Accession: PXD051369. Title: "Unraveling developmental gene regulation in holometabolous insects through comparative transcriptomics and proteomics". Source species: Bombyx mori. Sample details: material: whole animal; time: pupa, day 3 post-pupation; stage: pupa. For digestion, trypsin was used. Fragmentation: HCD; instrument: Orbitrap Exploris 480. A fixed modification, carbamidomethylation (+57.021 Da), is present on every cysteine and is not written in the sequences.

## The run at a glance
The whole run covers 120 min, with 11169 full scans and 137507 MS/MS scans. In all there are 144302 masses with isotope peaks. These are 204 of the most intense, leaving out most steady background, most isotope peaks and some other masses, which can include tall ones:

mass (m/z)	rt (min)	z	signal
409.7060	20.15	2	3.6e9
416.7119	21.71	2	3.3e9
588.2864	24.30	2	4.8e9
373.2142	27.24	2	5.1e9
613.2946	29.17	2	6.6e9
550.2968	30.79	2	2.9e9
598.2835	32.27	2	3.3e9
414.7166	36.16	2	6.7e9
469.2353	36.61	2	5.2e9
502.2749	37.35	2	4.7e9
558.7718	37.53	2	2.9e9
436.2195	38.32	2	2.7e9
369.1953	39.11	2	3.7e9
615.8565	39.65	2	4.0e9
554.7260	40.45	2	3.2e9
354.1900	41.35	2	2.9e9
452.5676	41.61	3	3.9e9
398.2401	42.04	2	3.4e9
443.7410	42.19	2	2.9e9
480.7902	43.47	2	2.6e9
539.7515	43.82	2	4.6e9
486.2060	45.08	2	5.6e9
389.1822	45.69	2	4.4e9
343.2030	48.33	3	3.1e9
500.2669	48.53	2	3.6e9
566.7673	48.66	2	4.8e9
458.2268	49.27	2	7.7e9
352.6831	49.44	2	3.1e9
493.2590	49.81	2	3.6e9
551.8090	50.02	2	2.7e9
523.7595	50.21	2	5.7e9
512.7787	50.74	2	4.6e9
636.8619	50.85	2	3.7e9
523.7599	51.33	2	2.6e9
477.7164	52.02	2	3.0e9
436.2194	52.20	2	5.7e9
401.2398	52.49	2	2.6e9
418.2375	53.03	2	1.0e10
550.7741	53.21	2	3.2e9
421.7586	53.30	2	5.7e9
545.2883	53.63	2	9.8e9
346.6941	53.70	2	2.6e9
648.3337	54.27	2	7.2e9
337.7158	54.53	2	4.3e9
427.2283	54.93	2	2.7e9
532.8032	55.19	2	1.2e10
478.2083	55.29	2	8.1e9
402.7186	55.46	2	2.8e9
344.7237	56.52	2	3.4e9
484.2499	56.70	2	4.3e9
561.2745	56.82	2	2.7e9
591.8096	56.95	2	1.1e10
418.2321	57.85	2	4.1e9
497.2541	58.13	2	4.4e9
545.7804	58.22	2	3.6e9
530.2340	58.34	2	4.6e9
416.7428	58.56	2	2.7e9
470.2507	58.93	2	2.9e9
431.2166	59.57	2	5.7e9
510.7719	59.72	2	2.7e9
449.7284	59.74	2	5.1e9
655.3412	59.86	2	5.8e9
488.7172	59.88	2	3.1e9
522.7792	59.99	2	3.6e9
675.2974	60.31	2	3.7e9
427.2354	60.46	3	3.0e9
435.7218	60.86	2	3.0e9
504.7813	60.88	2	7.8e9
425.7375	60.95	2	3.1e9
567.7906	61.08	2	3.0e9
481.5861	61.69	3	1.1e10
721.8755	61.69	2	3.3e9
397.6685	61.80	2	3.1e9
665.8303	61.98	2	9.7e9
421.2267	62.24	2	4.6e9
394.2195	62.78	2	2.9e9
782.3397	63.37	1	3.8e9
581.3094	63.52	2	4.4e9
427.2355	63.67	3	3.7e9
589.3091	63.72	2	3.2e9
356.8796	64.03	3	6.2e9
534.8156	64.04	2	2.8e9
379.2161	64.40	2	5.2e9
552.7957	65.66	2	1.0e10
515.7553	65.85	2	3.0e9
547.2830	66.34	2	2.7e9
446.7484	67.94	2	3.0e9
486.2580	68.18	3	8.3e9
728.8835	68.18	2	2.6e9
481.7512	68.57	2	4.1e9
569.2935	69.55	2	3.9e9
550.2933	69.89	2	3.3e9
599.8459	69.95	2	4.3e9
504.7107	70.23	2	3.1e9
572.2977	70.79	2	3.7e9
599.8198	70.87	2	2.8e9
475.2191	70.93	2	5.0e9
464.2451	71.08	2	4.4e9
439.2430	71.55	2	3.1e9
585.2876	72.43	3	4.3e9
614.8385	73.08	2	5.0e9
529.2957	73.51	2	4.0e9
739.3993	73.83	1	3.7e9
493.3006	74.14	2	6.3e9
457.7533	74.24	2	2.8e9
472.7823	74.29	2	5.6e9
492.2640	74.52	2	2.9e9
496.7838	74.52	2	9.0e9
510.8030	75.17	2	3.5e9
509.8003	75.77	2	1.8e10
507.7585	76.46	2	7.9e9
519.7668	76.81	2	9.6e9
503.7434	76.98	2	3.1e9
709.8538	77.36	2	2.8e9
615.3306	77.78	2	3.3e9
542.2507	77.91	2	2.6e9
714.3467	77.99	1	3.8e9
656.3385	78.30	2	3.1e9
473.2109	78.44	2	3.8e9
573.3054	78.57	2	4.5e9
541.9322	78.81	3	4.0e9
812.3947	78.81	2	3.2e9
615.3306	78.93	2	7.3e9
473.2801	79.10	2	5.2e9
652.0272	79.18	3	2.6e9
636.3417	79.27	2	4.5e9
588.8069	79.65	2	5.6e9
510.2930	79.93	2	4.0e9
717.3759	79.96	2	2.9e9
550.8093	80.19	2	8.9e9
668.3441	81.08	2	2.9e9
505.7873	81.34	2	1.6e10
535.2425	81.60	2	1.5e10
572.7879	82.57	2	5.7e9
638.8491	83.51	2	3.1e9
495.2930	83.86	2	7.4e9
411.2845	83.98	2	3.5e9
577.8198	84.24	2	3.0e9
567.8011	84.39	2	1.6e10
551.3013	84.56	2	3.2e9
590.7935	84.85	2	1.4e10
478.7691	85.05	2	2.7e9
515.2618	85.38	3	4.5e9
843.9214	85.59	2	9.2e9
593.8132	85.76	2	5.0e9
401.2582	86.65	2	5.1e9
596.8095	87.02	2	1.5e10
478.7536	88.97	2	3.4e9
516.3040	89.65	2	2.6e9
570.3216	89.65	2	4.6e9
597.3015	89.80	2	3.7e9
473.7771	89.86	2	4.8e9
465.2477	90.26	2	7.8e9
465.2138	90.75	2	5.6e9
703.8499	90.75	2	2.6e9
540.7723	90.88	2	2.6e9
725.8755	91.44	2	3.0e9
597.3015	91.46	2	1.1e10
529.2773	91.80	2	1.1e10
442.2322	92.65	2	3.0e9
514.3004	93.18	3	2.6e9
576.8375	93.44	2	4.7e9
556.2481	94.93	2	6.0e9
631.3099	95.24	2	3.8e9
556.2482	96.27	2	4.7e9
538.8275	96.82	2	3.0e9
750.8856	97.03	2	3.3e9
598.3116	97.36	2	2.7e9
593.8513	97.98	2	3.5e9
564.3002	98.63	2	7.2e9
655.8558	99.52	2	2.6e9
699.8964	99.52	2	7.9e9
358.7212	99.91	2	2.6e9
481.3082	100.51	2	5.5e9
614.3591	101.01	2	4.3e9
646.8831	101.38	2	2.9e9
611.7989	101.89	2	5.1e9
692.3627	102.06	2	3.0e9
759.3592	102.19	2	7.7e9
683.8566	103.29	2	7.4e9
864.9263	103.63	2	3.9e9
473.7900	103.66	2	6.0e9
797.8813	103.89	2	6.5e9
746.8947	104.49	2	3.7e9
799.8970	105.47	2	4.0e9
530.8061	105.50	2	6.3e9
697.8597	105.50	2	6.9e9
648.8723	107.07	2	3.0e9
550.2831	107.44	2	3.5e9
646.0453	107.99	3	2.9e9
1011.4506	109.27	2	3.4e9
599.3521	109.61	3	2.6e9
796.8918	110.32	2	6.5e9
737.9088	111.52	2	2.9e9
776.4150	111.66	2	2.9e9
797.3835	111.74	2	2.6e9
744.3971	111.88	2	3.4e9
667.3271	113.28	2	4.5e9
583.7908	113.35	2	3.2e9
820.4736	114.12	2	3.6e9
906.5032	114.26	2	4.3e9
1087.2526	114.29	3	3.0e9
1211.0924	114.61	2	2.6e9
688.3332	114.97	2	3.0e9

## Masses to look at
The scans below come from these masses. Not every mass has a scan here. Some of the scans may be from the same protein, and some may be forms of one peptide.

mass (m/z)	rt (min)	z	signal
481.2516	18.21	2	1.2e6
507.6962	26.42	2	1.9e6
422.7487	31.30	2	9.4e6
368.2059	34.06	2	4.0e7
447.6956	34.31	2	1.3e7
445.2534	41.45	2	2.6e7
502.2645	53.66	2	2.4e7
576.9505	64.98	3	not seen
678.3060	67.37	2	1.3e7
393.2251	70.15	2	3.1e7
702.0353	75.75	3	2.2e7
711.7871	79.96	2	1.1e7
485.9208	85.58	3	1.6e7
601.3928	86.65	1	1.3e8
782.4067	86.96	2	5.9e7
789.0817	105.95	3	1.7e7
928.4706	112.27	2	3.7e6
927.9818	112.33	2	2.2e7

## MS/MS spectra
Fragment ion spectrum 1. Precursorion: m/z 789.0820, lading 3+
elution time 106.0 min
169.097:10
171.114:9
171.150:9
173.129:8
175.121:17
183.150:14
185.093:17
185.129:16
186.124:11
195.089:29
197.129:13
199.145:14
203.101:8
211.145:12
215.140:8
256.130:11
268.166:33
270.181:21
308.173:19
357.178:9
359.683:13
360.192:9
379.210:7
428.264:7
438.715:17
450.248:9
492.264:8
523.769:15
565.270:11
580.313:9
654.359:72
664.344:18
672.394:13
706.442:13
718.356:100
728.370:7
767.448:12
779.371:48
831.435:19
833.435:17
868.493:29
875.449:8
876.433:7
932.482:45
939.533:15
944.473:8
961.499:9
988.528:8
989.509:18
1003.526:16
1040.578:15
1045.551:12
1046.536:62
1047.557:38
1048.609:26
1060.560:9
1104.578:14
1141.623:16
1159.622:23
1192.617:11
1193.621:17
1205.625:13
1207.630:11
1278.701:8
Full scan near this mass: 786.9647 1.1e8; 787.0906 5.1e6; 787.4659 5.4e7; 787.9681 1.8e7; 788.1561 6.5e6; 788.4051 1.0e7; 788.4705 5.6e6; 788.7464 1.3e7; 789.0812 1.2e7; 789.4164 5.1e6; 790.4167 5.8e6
Suggested sequence: GHLAADVDPLGITTATLPELGM(+15.99)R with an M+1 precursor, probability 98%
From: 2-oxoglutarate dehydrogenase complex component E1 (A0A8R2R975)
Labelled peaks:
171.11 → internal LG
175.12 → y1+
183.15 → internal PL-CO
185.13 → internal LA
195.09 → b2+
197.13 → internal IT-H2O
211.15 → internal PL
215.14 → internal IT
268.17 → internal PLG
308.17 → b3+
357.18 → internal AADV
359.68 → y6++
379.21 → b4+
428.26 → y4-CH4SO+
438.72 → b9++
450.25 → b5+
492.26 → y4+
523.77 → b11++
565.27 → b6+
580.31 → b12++
654.36 → y6-CH4SO+
664.34 → b7+
718.36 → y6+
767.45 → y7-CH4SO+
779.37 → b8+
831.44 → y7+
868.49 → y8-CH4SO+
876.43 → b9+
932.48 → y8+
939.53 → y9-CH4SO+
989.51 → b10+
1003.53 → y9+
1040.58 → y10-CH4SO+
1046.54 → b11+
1104.58 → y10+
1141.62 → y11-CH4SO+
1159.62 → b12+
1205.63 → y11+

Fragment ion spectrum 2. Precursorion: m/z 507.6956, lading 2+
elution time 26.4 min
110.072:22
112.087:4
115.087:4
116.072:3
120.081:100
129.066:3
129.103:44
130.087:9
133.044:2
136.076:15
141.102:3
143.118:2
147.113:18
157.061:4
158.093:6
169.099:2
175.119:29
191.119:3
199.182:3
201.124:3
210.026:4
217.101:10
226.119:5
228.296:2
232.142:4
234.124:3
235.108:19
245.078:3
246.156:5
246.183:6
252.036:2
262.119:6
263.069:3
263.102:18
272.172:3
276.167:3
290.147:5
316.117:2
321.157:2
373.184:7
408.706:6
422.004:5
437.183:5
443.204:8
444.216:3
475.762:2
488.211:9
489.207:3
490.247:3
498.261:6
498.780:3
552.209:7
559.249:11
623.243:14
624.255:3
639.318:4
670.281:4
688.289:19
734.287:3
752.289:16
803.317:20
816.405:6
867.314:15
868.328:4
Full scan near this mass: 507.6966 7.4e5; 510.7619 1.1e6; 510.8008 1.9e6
Suggested sequence: FDEADM(+15.99)DR, probability 99%
From: 2-oxoglutarate dehydrogenase complex component E1 (A0A8R2R975)
Labelled peaks:
112.09 → Imm-R-NH3
120.08 → Imm-F
158.09 → y1-NH3+
175.12 → y1+
235.11 → a2+
245.08 → internal DE
263.07 → internal DM(+15.99)
263.10 → b2+
290.15 → y2+
316.12 → internal DEA
373.18 → y3-CH4SO+
437.18 → y3+
488.21 → y4-CH4SO+
552.21 → y4+
559.25 → y5-CH4SO+
623.24 → y5+
688.29 → y6-CH4SO+
752.29 → y6+
803.32 → y7-CH4SO+
867.31 → y7+

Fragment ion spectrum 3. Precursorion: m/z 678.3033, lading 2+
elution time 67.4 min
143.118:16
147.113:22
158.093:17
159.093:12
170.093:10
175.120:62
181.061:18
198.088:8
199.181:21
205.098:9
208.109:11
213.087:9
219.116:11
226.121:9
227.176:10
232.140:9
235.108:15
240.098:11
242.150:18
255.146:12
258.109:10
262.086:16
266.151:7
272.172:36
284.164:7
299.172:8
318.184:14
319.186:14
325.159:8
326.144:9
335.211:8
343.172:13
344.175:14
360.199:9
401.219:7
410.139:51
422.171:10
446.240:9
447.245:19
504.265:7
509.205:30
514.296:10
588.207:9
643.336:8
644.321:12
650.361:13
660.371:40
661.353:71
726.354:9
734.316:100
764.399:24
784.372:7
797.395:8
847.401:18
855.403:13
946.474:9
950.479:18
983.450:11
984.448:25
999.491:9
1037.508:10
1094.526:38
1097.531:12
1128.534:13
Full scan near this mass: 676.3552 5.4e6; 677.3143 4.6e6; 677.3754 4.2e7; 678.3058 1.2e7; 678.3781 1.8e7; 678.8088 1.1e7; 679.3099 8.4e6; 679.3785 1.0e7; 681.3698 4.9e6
Suggested sequence: NM(+15.99)GSWSYIEPR, probability 90%
From: 2-oxoglutarate dehydrogenase complex component E1 (A0A8R2R975)
Labelled peaks:
158.09 → y1-NH3+
159.09 → Imm-W
175.12 → y1+
198.09 → b2-CH4SO+
255.15 → y2-NH3+
262.09 → b2+
272.17 → y2+
401.22 → y3+
514.30 → y4+
764.40 → y6+
950.48 → y7+
1037.51 → y8+
1094.53 → y9+

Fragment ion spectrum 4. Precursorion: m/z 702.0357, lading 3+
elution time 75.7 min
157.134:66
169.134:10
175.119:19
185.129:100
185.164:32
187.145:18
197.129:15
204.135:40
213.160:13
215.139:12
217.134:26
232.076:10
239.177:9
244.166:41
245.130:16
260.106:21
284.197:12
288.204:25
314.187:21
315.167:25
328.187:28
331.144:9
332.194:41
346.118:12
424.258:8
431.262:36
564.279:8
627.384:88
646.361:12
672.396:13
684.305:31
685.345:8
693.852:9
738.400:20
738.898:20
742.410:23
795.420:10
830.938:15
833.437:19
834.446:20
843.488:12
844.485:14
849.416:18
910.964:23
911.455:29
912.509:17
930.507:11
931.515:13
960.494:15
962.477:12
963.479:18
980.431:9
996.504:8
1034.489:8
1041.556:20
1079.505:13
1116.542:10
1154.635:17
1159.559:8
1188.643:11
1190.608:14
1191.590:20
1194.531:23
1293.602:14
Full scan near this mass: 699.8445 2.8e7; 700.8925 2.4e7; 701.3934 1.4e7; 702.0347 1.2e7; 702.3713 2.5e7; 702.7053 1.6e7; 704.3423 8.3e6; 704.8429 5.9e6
Suggested sequence: LAVCANPSHLEAVDPVVQGK, probability 99%
From: 2-oxoglutarate dehydrogenase complex component E1 (A0A8R2R975)
Labelled peaks:
157.13 → a2+
169.13 → internal PV-CO
185.13 → b2+
197.13 → internal PV
204.14 → y2+
232.08 → internal CA
260.11 → internal VC
284.20 → b3+
315.17 → y3-NH3+
331.14 → internal AVC
332.19 → y3+
346.12 → internal CAN
424.26 → internal PVVQ
431.26 → y4+
564.28 → internal PSHLE
627.38 → y6+
646.36 → y12++
738.40 → y14++
738.90 → y14++ isotope
742.41 → y7+
795.42 → y15++
830.94 → y16++
910.96 → y17++
912.51 → y9+
960.49 → y18++
1041.56 → y10+
1154.64 → y11+

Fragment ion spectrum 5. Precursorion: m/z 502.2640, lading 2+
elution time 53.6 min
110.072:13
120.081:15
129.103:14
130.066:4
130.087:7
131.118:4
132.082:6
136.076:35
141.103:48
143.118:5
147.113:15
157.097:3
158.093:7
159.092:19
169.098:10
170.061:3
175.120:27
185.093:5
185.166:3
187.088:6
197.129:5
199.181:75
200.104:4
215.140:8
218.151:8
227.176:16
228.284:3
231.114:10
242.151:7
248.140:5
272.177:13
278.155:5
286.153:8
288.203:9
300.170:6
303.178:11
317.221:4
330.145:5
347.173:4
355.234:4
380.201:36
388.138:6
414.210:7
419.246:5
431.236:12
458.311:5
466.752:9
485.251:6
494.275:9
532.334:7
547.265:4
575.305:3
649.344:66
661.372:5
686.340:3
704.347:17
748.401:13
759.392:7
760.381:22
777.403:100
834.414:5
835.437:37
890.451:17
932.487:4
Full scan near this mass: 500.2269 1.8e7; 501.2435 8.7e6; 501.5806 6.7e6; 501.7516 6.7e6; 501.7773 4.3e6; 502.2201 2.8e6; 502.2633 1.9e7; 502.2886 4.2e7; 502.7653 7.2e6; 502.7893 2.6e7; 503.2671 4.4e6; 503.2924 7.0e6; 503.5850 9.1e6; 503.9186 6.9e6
Suggested sequence: APSSELIMR, probability 99%
From: 2-oxoglutarate dehydrogenase complex component E1 (A0A8R2R975)
Labelled peaks:
141.10 → a2+
158.09 → y1-NH3+
169.10 → b2+
175.12 → y1+
419.25 → y3+
466.75 → y8++
532.33 → y4+
661.37 → y5+
748.40 → y6+
835.44 → y7+
932.49 → y8+

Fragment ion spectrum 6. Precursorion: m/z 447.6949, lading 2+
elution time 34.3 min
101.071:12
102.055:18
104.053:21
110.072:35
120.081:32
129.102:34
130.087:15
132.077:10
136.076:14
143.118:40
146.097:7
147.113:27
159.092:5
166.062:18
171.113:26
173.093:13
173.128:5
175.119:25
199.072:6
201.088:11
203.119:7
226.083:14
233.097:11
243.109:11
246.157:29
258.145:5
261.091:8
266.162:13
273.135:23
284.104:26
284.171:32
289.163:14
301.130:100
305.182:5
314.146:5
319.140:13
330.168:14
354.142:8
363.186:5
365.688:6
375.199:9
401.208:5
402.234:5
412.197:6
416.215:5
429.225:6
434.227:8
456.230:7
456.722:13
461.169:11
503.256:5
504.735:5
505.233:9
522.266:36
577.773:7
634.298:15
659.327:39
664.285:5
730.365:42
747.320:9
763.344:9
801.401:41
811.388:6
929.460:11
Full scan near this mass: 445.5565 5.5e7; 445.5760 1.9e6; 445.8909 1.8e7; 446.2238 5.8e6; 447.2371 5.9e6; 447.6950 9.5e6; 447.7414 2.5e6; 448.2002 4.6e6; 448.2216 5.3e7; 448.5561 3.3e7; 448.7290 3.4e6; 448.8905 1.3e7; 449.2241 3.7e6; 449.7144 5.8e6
Suggested sequence: MEMVDNR, probability 90%
From: 2-oxoglutarate dehydrogenase complex component E1 (A0A8R2R975)
Labelled peaks:
102.06 → Imm-E
104.05 → Imm-M
175.12 → y1+
233.10 → a2+
261.09 → b2+
289.16 → y2+
503.26 → y4+
634.30 → y5+
763.34 → y6+
Probably co-isolated: VAENQAAHFEAR/3 at m/z 448.22, with b2+ 171.11, y2+ 246.16, y3+ 375.20, y4+ 522.27, y5+ 659.33, y6+ 730.37, y7+ 801.40, y8+ 929.46

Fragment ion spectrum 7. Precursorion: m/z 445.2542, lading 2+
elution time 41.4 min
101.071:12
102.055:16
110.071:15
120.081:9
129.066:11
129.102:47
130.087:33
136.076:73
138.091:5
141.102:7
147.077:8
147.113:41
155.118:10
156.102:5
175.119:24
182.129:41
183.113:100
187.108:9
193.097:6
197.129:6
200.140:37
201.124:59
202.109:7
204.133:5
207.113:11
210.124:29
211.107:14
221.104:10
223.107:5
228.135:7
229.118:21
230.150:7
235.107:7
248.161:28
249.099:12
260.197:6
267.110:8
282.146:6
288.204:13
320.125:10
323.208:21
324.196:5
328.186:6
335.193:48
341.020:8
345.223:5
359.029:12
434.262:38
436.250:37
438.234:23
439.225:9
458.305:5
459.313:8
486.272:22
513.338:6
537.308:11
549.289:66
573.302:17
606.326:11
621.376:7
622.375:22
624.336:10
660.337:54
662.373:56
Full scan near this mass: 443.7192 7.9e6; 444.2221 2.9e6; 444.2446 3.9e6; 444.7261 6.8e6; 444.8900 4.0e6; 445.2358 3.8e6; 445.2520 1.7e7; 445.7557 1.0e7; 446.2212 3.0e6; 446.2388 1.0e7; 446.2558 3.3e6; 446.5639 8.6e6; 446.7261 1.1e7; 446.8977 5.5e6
Suggested sequence: QVIDVSTK, probability 99%
From: 2-oxoglutarate dehydrogenase complex component E1 (A0A8R2R975)
Labelled peaks:
101.07 → a1+
129.10 → y1-H2O+
130.09 → y1-NH3+
147.11 → y1+
187.11 → internal VS
200.14 → a2+
201.12 → internal ID-CO
210.12 → b2-H2O+
211.11 → b2-NH3+
228.14 → b2+
229.12 → internal ID
230.15 → y2-H2O+
248.16 → y2+
323.21 → b3-H2O+
324.20 → b3-NH3+
328.19 → internal VID
335.19 → y3+
434.26 → y4+
436.25 → prec-H2O++
438.23 → b4-H2O+
439.23 → b4-NH3+
537.31 → b5-H2O+
549.29 → y5+
624.34 → b6-H2O+
662.37 → y6+

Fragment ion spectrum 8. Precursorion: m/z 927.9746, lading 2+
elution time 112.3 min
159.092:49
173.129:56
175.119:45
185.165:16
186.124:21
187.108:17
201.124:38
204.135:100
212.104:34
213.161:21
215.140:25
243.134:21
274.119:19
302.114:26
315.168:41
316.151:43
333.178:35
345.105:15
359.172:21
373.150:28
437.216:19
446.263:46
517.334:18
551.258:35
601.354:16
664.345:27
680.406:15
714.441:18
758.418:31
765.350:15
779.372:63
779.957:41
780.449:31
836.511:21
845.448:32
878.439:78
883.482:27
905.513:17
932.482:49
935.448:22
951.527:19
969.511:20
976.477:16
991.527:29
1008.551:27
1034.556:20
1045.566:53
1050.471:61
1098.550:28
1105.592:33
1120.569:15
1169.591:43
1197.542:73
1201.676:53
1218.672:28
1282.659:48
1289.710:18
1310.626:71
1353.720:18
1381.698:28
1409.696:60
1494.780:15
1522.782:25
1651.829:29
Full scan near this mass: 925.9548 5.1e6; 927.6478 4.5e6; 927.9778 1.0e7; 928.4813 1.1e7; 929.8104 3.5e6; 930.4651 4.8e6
Suggested sequence: TVDWALAEAM(+15.99)AYGSLLK, probability 99%
From: 2-oxoglutarate dehydrogenase complex component E1 (A0A8R2R975)
Labelled peaks:
159.09 → Imm-W
173.13 → a2+
201.12 → b2+
316.15 → b3+
517.33 → y5+
680.41 → y6+
905.51 → y9-CH4SO+
969.51 → y9+
1034.56 → y10-CH4SO+
1098.55 → y10+
1105.59 → y11-CH4SO+
1169.59 → y11+
1218.67 → y12-CH4SO+
1282.66 → y12+
1289.71 → y13-CH4SO+
1353.72 → y13+
1522.78 → y14-NH3+

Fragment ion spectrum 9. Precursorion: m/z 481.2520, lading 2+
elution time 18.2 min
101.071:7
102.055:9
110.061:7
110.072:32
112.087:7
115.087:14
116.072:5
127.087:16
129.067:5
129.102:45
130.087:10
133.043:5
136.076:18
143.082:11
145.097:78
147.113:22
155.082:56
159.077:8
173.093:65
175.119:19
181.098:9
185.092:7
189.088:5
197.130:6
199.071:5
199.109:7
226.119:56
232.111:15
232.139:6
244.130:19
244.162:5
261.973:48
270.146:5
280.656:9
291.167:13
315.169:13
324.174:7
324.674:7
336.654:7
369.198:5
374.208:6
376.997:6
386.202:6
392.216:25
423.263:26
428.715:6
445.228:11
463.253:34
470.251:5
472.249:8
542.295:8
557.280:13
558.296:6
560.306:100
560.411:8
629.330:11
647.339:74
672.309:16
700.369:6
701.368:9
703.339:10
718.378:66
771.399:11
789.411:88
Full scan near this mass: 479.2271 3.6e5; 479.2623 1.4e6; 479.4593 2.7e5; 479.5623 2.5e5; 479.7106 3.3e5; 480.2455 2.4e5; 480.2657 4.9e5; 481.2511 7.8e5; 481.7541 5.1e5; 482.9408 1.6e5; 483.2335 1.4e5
Suggested sequence: ATAASPATGSK, probability 99%
From: 2-oxoglutarate dehydrogenase complex component E1 (A0A8R2R975)
Labelled peaks:
115.09 → internal AA-CO
129.10 → y1-H2O+
130.09 → y1-NH3+
143.08 → internal AA
145.10 → a2+
147.11 → y1+
155.08 → b2-H2O+
159.08 → internal AS
173.09 → b2+
185.09 → internal SP
226.12 → b3-H2O+
244.13 → b3+
270.15 → internal PAT
280.66 → y6++
291.17 → y3+
315.17 → b4+
324.17 → y7++
374.21 → y4-H2O+
386.20 → y9-H2O++
392.22 → y4+
463.25 → y5+
472.25 → prec-H2O++
542.30 → y6-H2O+
560.31 → y6+
629.33 → y7-H2O+
647.34 → y7+
700.37 → y8-H2O+
718.38 → y8+
771.40 → y9-H2O+
789.41 → y9+

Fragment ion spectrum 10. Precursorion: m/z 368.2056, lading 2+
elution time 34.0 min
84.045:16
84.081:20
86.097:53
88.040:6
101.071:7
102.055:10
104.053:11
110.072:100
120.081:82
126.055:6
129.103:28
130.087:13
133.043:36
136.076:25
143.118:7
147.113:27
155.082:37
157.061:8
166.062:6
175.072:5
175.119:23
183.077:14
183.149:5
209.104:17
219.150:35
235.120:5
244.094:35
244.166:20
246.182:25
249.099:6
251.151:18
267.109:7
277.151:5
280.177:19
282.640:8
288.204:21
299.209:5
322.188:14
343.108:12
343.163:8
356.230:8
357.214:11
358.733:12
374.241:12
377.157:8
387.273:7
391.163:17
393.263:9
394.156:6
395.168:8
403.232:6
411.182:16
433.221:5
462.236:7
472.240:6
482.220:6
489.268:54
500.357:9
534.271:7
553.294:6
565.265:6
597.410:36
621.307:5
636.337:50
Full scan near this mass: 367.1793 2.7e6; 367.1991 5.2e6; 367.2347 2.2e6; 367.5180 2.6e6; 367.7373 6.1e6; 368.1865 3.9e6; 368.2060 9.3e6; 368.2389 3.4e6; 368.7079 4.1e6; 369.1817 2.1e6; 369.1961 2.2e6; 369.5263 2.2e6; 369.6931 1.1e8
Suggested sequence: unknown

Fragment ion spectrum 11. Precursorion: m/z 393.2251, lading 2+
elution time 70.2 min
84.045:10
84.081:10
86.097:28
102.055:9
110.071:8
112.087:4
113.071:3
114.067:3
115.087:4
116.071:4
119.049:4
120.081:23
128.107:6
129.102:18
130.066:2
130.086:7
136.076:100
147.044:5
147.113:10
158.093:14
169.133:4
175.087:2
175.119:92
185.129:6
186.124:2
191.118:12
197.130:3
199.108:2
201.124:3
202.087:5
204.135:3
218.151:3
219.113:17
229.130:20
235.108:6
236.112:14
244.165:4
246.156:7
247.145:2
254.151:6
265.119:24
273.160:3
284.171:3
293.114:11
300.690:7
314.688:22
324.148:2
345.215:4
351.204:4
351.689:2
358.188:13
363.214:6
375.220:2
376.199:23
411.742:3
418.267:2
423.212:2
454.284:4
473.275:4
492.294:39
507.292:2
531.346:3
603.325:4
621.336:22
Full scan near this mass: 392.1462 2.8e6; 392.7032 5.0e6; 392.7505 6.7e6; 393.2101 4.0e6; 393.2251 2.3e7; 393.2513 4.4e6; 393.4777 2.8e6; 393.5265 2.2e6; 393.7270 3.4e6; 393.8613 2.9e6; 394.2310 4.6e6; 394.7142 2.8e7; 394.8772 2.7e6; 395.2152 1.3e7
Suggested sequence: not identified

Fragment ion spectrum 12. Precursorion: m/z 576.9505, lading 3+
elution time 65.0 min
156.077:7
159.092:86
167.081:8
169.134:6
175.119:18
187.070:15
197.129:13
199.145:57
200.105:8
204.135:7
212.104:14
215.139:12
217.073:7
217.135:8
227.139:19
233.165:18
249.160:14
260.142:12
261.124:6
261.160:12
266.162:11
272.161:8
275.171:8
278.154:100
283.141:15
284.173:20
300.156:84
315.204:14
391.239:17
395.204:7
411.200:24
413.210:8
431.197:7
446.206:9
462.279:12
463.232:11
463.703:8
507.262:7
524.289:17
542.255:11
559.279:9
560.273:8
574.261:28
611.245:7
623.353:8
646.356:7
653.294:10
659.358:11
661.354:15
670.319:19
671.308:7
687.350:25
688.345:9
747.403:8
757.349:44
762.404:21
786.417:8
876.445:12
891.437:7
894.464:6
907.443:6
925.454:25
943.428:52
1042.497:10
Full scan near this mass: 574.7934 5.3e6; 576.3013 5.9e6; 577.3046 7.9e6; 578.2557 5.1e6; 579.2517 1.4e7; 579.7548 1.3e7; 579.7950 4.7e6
Suggested sequence: YPNAQLVWSQEEHK, probability 99%
From: 2-oxoglutarate dehydrogenase complex component E1 (A0A8R2R975)
Labelled peaks:
159.09 → Imm-W
261.12 → b2+
266.16 → y2-H2O+
283.14 → internal PNA
284.17 → y2+
395.20 → y3-H2O+
411.20 → internal PNAQ
413.21 → y3+
446.21 → b4+
463.70 → y7-NH3++
542.26 → y4+
574.26 → b5+
623.35 → internal PNAQLV
653.29 → y5-NH3+
659.36 → a6+
670.32 → y5+
687.35 → b6+
757.35 → y6+
786.42 → b7+
943.43 → y7+
1042.50 → y8+

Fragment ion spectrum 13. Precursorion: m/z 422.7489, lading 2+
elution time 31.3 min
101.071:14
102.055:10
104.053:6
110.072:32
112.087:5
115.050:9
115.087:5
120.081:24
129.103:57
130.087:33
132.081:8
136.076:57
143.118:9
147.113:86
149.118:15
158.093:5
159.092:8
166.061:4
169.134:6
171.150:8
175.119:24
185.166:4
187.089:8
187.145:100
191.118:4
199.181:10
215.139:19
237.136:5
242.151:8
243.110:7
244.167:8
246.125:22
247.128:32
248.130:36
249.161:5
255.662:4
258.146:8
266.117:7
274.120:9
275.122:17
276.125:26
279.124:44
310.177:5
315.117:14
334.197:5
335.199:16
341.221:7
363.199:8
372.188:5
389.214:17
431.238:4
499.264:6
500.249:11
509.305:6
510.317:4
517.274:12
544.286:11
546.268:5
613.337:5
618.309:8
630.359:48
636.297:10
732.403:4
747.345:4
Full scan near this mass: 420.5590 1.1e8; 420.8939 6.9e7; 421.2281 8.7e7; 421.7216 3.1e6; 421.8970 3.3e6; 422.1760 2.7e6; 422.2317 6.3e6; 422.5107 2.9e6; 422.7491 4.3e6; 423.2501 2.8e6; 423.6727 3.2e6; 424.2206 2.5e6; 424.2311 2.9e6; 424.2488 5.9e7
Suggested sequence: TLLQNQK, probability 98%
From: 2-oxoglutarate dehydrogenase complex component E1 (A0A8R2R975)
Labelled peaks:
101.07 → Imm-Q
129.10 → y1-H2O+
130.09 → y1-NH3+
147.11 → y1+
187.15 → a2+
215.14 → b2+
258.15 → y2-NH3+
372.19 → y3-NH3+
389.21 → y3+
499.26 → y4-H2O+
500.25 → y4-NH3+
517.27 → y4+
613.34 → y5-NH3+
630.36 → y5+

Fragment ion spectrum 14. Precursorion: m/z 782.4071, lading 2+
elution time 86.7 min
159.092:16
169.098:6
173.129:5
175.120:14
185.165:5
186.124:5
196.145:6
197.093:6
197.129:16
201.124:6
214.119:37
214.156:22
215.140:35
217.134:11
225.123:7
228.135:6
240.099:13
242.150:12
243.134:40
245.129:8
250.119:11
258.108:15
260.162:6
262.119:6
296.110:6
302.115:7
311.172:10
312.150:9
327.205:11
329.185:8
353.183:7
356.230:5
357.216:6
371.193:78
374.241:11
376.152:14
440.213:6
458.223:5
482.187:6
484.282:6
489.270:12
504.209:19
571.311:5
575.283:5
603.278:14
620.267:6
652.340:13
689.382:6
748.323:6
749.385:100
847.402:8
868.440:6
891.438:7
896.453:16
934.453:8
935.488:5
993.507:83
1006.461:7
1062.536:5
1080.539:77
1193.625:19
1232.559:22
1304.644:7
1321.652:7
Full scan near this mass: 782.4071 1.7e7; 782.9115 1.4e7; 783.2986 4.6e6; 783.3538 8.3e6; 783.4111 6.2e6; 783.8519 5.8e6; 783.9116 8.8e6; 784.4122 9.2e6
Suggested sequence: LEQISPFPYDQVK, probability 99%
From: 2-oxoglutarate dehydrogenase complex component E1 (A0A8R2R975)
Labelled peaks:
173.13 → internal IS-CO
201.12 → internal IS
214.16 → internal QI-CO
215.14 → a2+
217.13 → internal PF-CO
225.12 → b2-H2O+
228.14 → internal QV
240.10 → internal EQ-H2O
242.15 → internal QI
243.13 → b2+
245.13 → internal PF
258.11 → internal EQ
311.17 → internal QIS-H2O
329.19 → internal QIS
353.18 → b3-H2O+
356.23 → y3-H2O+
357.22 → y3-NH3+
371.19 → b3+
374.24 → y3+
376.15 → internal PYD
440.21 → y7-NH3++
458.22 → internal EQIS
484.28 → b4+
489.27 → y4+
504.21 → internal PYDQ
571.31 → b5+
603.28 → internal PYDQV
749.39 → y6+
896.45 → y7+
993.51 → y8+
1062.54 → y9-H2O+
1080.54 → y9+
1193.63 → y10+
Probably co-isolated: VNIVFNYDM(+15.99)PEDSDTYLHR/3 at m/z 782.02, with y1+ 175.12, b2+ 214.12, b3+ 327.21, y7+ 891.44, y8+ 1006.46, y10+ 1232.56

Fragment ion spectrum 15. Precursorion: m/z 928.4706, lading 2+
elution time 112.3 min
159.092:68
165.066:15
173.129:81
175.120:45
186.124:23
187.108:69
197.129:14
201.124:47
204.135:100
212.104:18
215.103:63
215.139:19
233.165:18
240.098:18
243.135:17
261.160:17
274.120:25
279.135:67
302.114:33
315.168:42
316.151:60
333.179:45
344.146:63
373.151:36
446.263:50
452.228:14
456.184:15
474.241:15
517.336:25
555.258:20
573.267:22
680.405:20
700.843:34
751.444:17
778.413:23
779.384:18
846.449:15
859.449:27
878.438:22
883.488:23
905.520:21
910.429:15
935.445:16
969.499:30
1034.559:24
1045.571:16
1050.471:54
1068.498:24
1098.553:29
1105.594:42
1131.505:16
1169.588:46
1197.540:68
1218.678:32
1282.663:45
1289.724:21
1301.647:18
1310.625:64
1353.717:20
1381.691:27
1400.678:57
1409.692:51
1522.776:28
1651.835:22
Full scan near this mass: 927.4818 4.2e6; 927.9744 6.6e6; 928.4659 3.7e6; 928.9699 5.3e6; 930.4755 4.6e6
Suggested sequence: TVDWALAEAM(+15.99)AYGSLLK with an M+1 precursor, probability 99%
From: 2-oxoglutarate dehydrogenase complex component E1 (A0A8R2R975)
Labelled peaks:
159.09 → Imm-W
173.13 → a2+
201.12 → b2+
316.15 → b3+
373.15 → internal DWA
517.34 → y5+
555.26 → b5-H2O+
573.27 → b5+
680.41 → y6+
751.44 → y7+
969.50 → y9+
1034.56 → y10-CH4SO+
1098.55 → y10+
1105.59 → y11-CH4SO+
1169.59 → y11+
1218.68 → y12-CH4SO+
1282.66 → y12+
1353.72 → y13+
1522.78 → y14-NH3+

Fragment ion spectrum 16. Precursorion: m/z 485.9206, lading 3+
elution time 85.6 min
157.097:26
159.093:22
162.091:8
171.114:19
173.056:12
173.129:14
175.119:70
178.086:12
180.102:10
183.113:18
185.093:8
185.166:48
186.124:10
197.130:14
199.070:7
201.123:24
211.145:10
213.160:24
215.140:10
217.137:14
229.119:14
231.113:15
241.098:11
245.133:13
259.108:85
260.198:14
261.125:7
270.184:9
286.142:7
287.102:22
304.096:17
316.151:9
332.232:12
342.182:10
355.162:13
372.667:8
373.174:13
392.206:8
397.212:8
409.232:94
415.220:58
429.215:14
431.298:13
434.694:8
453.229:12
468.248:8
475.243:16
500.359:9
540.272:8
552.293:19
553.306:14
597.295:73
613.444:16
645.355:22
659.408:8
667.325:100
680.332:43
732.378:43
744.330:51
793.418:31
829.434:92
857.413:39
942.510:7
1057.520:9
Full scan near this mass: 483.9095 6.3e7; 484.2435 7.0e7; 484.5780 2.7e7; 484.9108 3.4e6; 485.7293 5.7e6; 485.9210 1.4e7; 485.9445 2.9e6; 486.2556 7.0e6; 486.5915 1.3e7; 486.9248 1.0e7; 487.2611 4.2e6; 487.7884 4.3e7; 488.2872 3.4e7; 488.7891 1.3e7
Suggested sequence: LGVESIIM(+15.99)GMPHR, probability 99%
From: 2-oxoglutarate dehydrogenase complex component E1 (A0A8R2R975)
Labelled peaks:
171.11 → b2+
175.12 → y1+
270.18 → b3+
286.14 → internal GVE
316.15 → internal VES
372.67 → y6++
373.17 → internal GVES
392.21 → y3-NH3+
397.21 → y7-CH4SO++
409.23 → y3+
429.22 → y7++
468.25 → b5-H2O+
540.27 → y4+
597.30 → y5+
680.33 → y6-CH4SO+
744.33 → y6+
793.42 → y7-CH4SO+
857.41 → y7+
1057.52 → y9+

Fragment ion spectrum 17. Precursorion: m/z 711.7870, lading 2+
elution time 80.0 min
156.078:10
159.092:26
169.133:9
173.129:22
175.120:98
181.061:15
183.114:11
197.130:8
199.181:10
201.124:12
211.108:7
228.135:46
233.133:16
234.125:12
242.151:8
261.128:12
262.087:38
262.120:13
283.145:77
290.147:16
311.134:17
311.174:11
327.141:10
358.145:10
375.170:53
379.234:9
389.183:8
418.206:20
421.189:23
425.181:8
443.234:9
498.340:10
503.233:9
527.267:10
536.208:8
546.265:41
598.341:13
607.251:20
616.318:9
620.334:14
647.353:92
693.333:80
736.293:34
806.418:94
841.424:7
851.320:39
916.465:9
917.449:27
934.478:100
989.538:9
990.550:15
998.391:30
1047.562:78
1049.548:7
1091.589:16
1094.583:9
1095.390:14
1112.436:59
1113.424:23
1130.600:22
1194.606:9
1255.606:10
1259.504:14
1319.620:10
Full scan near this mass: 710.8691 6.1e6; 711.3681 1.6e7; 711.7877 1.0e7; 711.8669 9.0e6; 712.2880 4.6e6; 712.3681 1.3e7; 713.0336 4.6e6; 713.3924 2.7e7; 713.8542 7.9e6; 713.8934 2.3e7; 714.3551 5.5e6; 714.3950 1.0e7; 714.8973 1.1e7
Suggested sequence: YFNFDEADMDR, probability 99%
From: 2-oxoglutarate dehydrogenase complex component E1 (A0A8R2R975)
Labelled peaks:
175.12 → y1+
283.15 → a2+
290.15 → y2+
311.13 → b2+
421.19 → y3+
425.18 → b3+
536.21 → y4+
607.25 → y5+
736.29 → y6+
851.32 → y7+
998.39 → y8+
1095.39 → y9-NH3+
1112.44 → y9+
1259.50 → y10+
Probably co-isolated: INM(+15.99)LQLFQQDR/2 at m/z 711.37, with b2+ 228.14, b3+ 375.17, y3+ 418.21, y4+ 546.27, b5+ 616.32, y5+ 693.33, y6+ 806.42, y7+ 934.48, y8+ 1047.56

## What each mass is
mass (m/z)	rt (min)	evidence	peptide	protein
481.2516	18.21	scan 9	ATAASPATGSK	2-oxoglutarate dehydrogenase complex component E1 (A0A8R2R975)
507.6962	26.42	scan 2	FDEADM(+15.99)DR	2-oxoglutarate dehydrogenase complex component E1 (A0A8R2R975)
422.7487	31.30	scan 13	TLLQNQK	2-oxoglutarate dehydrogenase complex component E1 (A0A8R2R975)
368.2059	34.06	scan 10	unknown	-
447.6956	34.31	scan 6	MEMVDNR	2-oxoglutarate dehydrogenase complex component E1 (A0A8R2R975)
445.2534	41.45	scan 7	QVIDVSTK	2-oxoglutarate dehydrogenase complex component E1 (A0A8R2R975)
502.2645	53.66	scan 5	APSSELIMR	2-oxoglutarate dehydrogenase complex component E1 (A0A8R2R975)
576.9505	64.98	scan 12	YPNAQLVWSQEEHK	2-oxoglutarate dehydrogenase complex component E1 (A0A8R2R975)
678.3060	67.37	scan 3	NM(+15.99)GSWSYIEPR	2-oxoglutarate dehydrogenase complex component E1 (A0A8R2R975)
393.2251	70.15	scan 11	unknown	-
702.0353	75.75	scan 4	LAVCANPSHLEAVDPVVQGK	2-oxoglutarate dehydrogenase complex component E1 (A0A8R2R975)
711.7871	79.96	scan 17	YFNFDEADMDR	2-oxoglutarate dehydrogenase complex component E1 (A0A8R2R975)
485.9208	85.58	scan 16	LGVESIIM(+15.99)GMPHR	2-oxoglutarate dehydrogenase complex component E1 (A0A8R2R975)
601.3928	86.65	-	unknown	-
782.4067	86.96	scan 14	LEQISPFPYDQVK	2-oxoglutarate dehydrogenase complex component E1 (A0A8R2R975)
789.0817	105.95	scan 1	GHLAADVDPLGITTATLPELGM(+15.99)R with an M+1 precursor	2-oxoglutarate dehydrogenase complex component E1 (A0A8R2R975)
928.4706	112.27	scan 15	TVDWALAEAM(+15.99)AYGSLLK with an M+1 precursor	2-oxoglutarate dehydrogenase complex component E1 (A0A8R2R975)
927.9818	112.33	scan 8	TVDWALAEAM(+15.99)AYGSLLK	2-oxoglutarate dehydrogenase complex component E1 (A0A8R2R975)

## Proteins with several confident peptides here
- Scans 1, 2, 3, 4, 5, 6, 7, 8, 9, 12, 13, 14, 15, 16 and 17: 14 peptides of 2-oxoglutarate dehydrogenase complex component E1 (A0A8R2R975). These scans cover residues 149-180, 182-192, 300-320, 375-394, 649-672, 935-947, 953-977, 980-986 and 1030-1040 of its 1057 residues.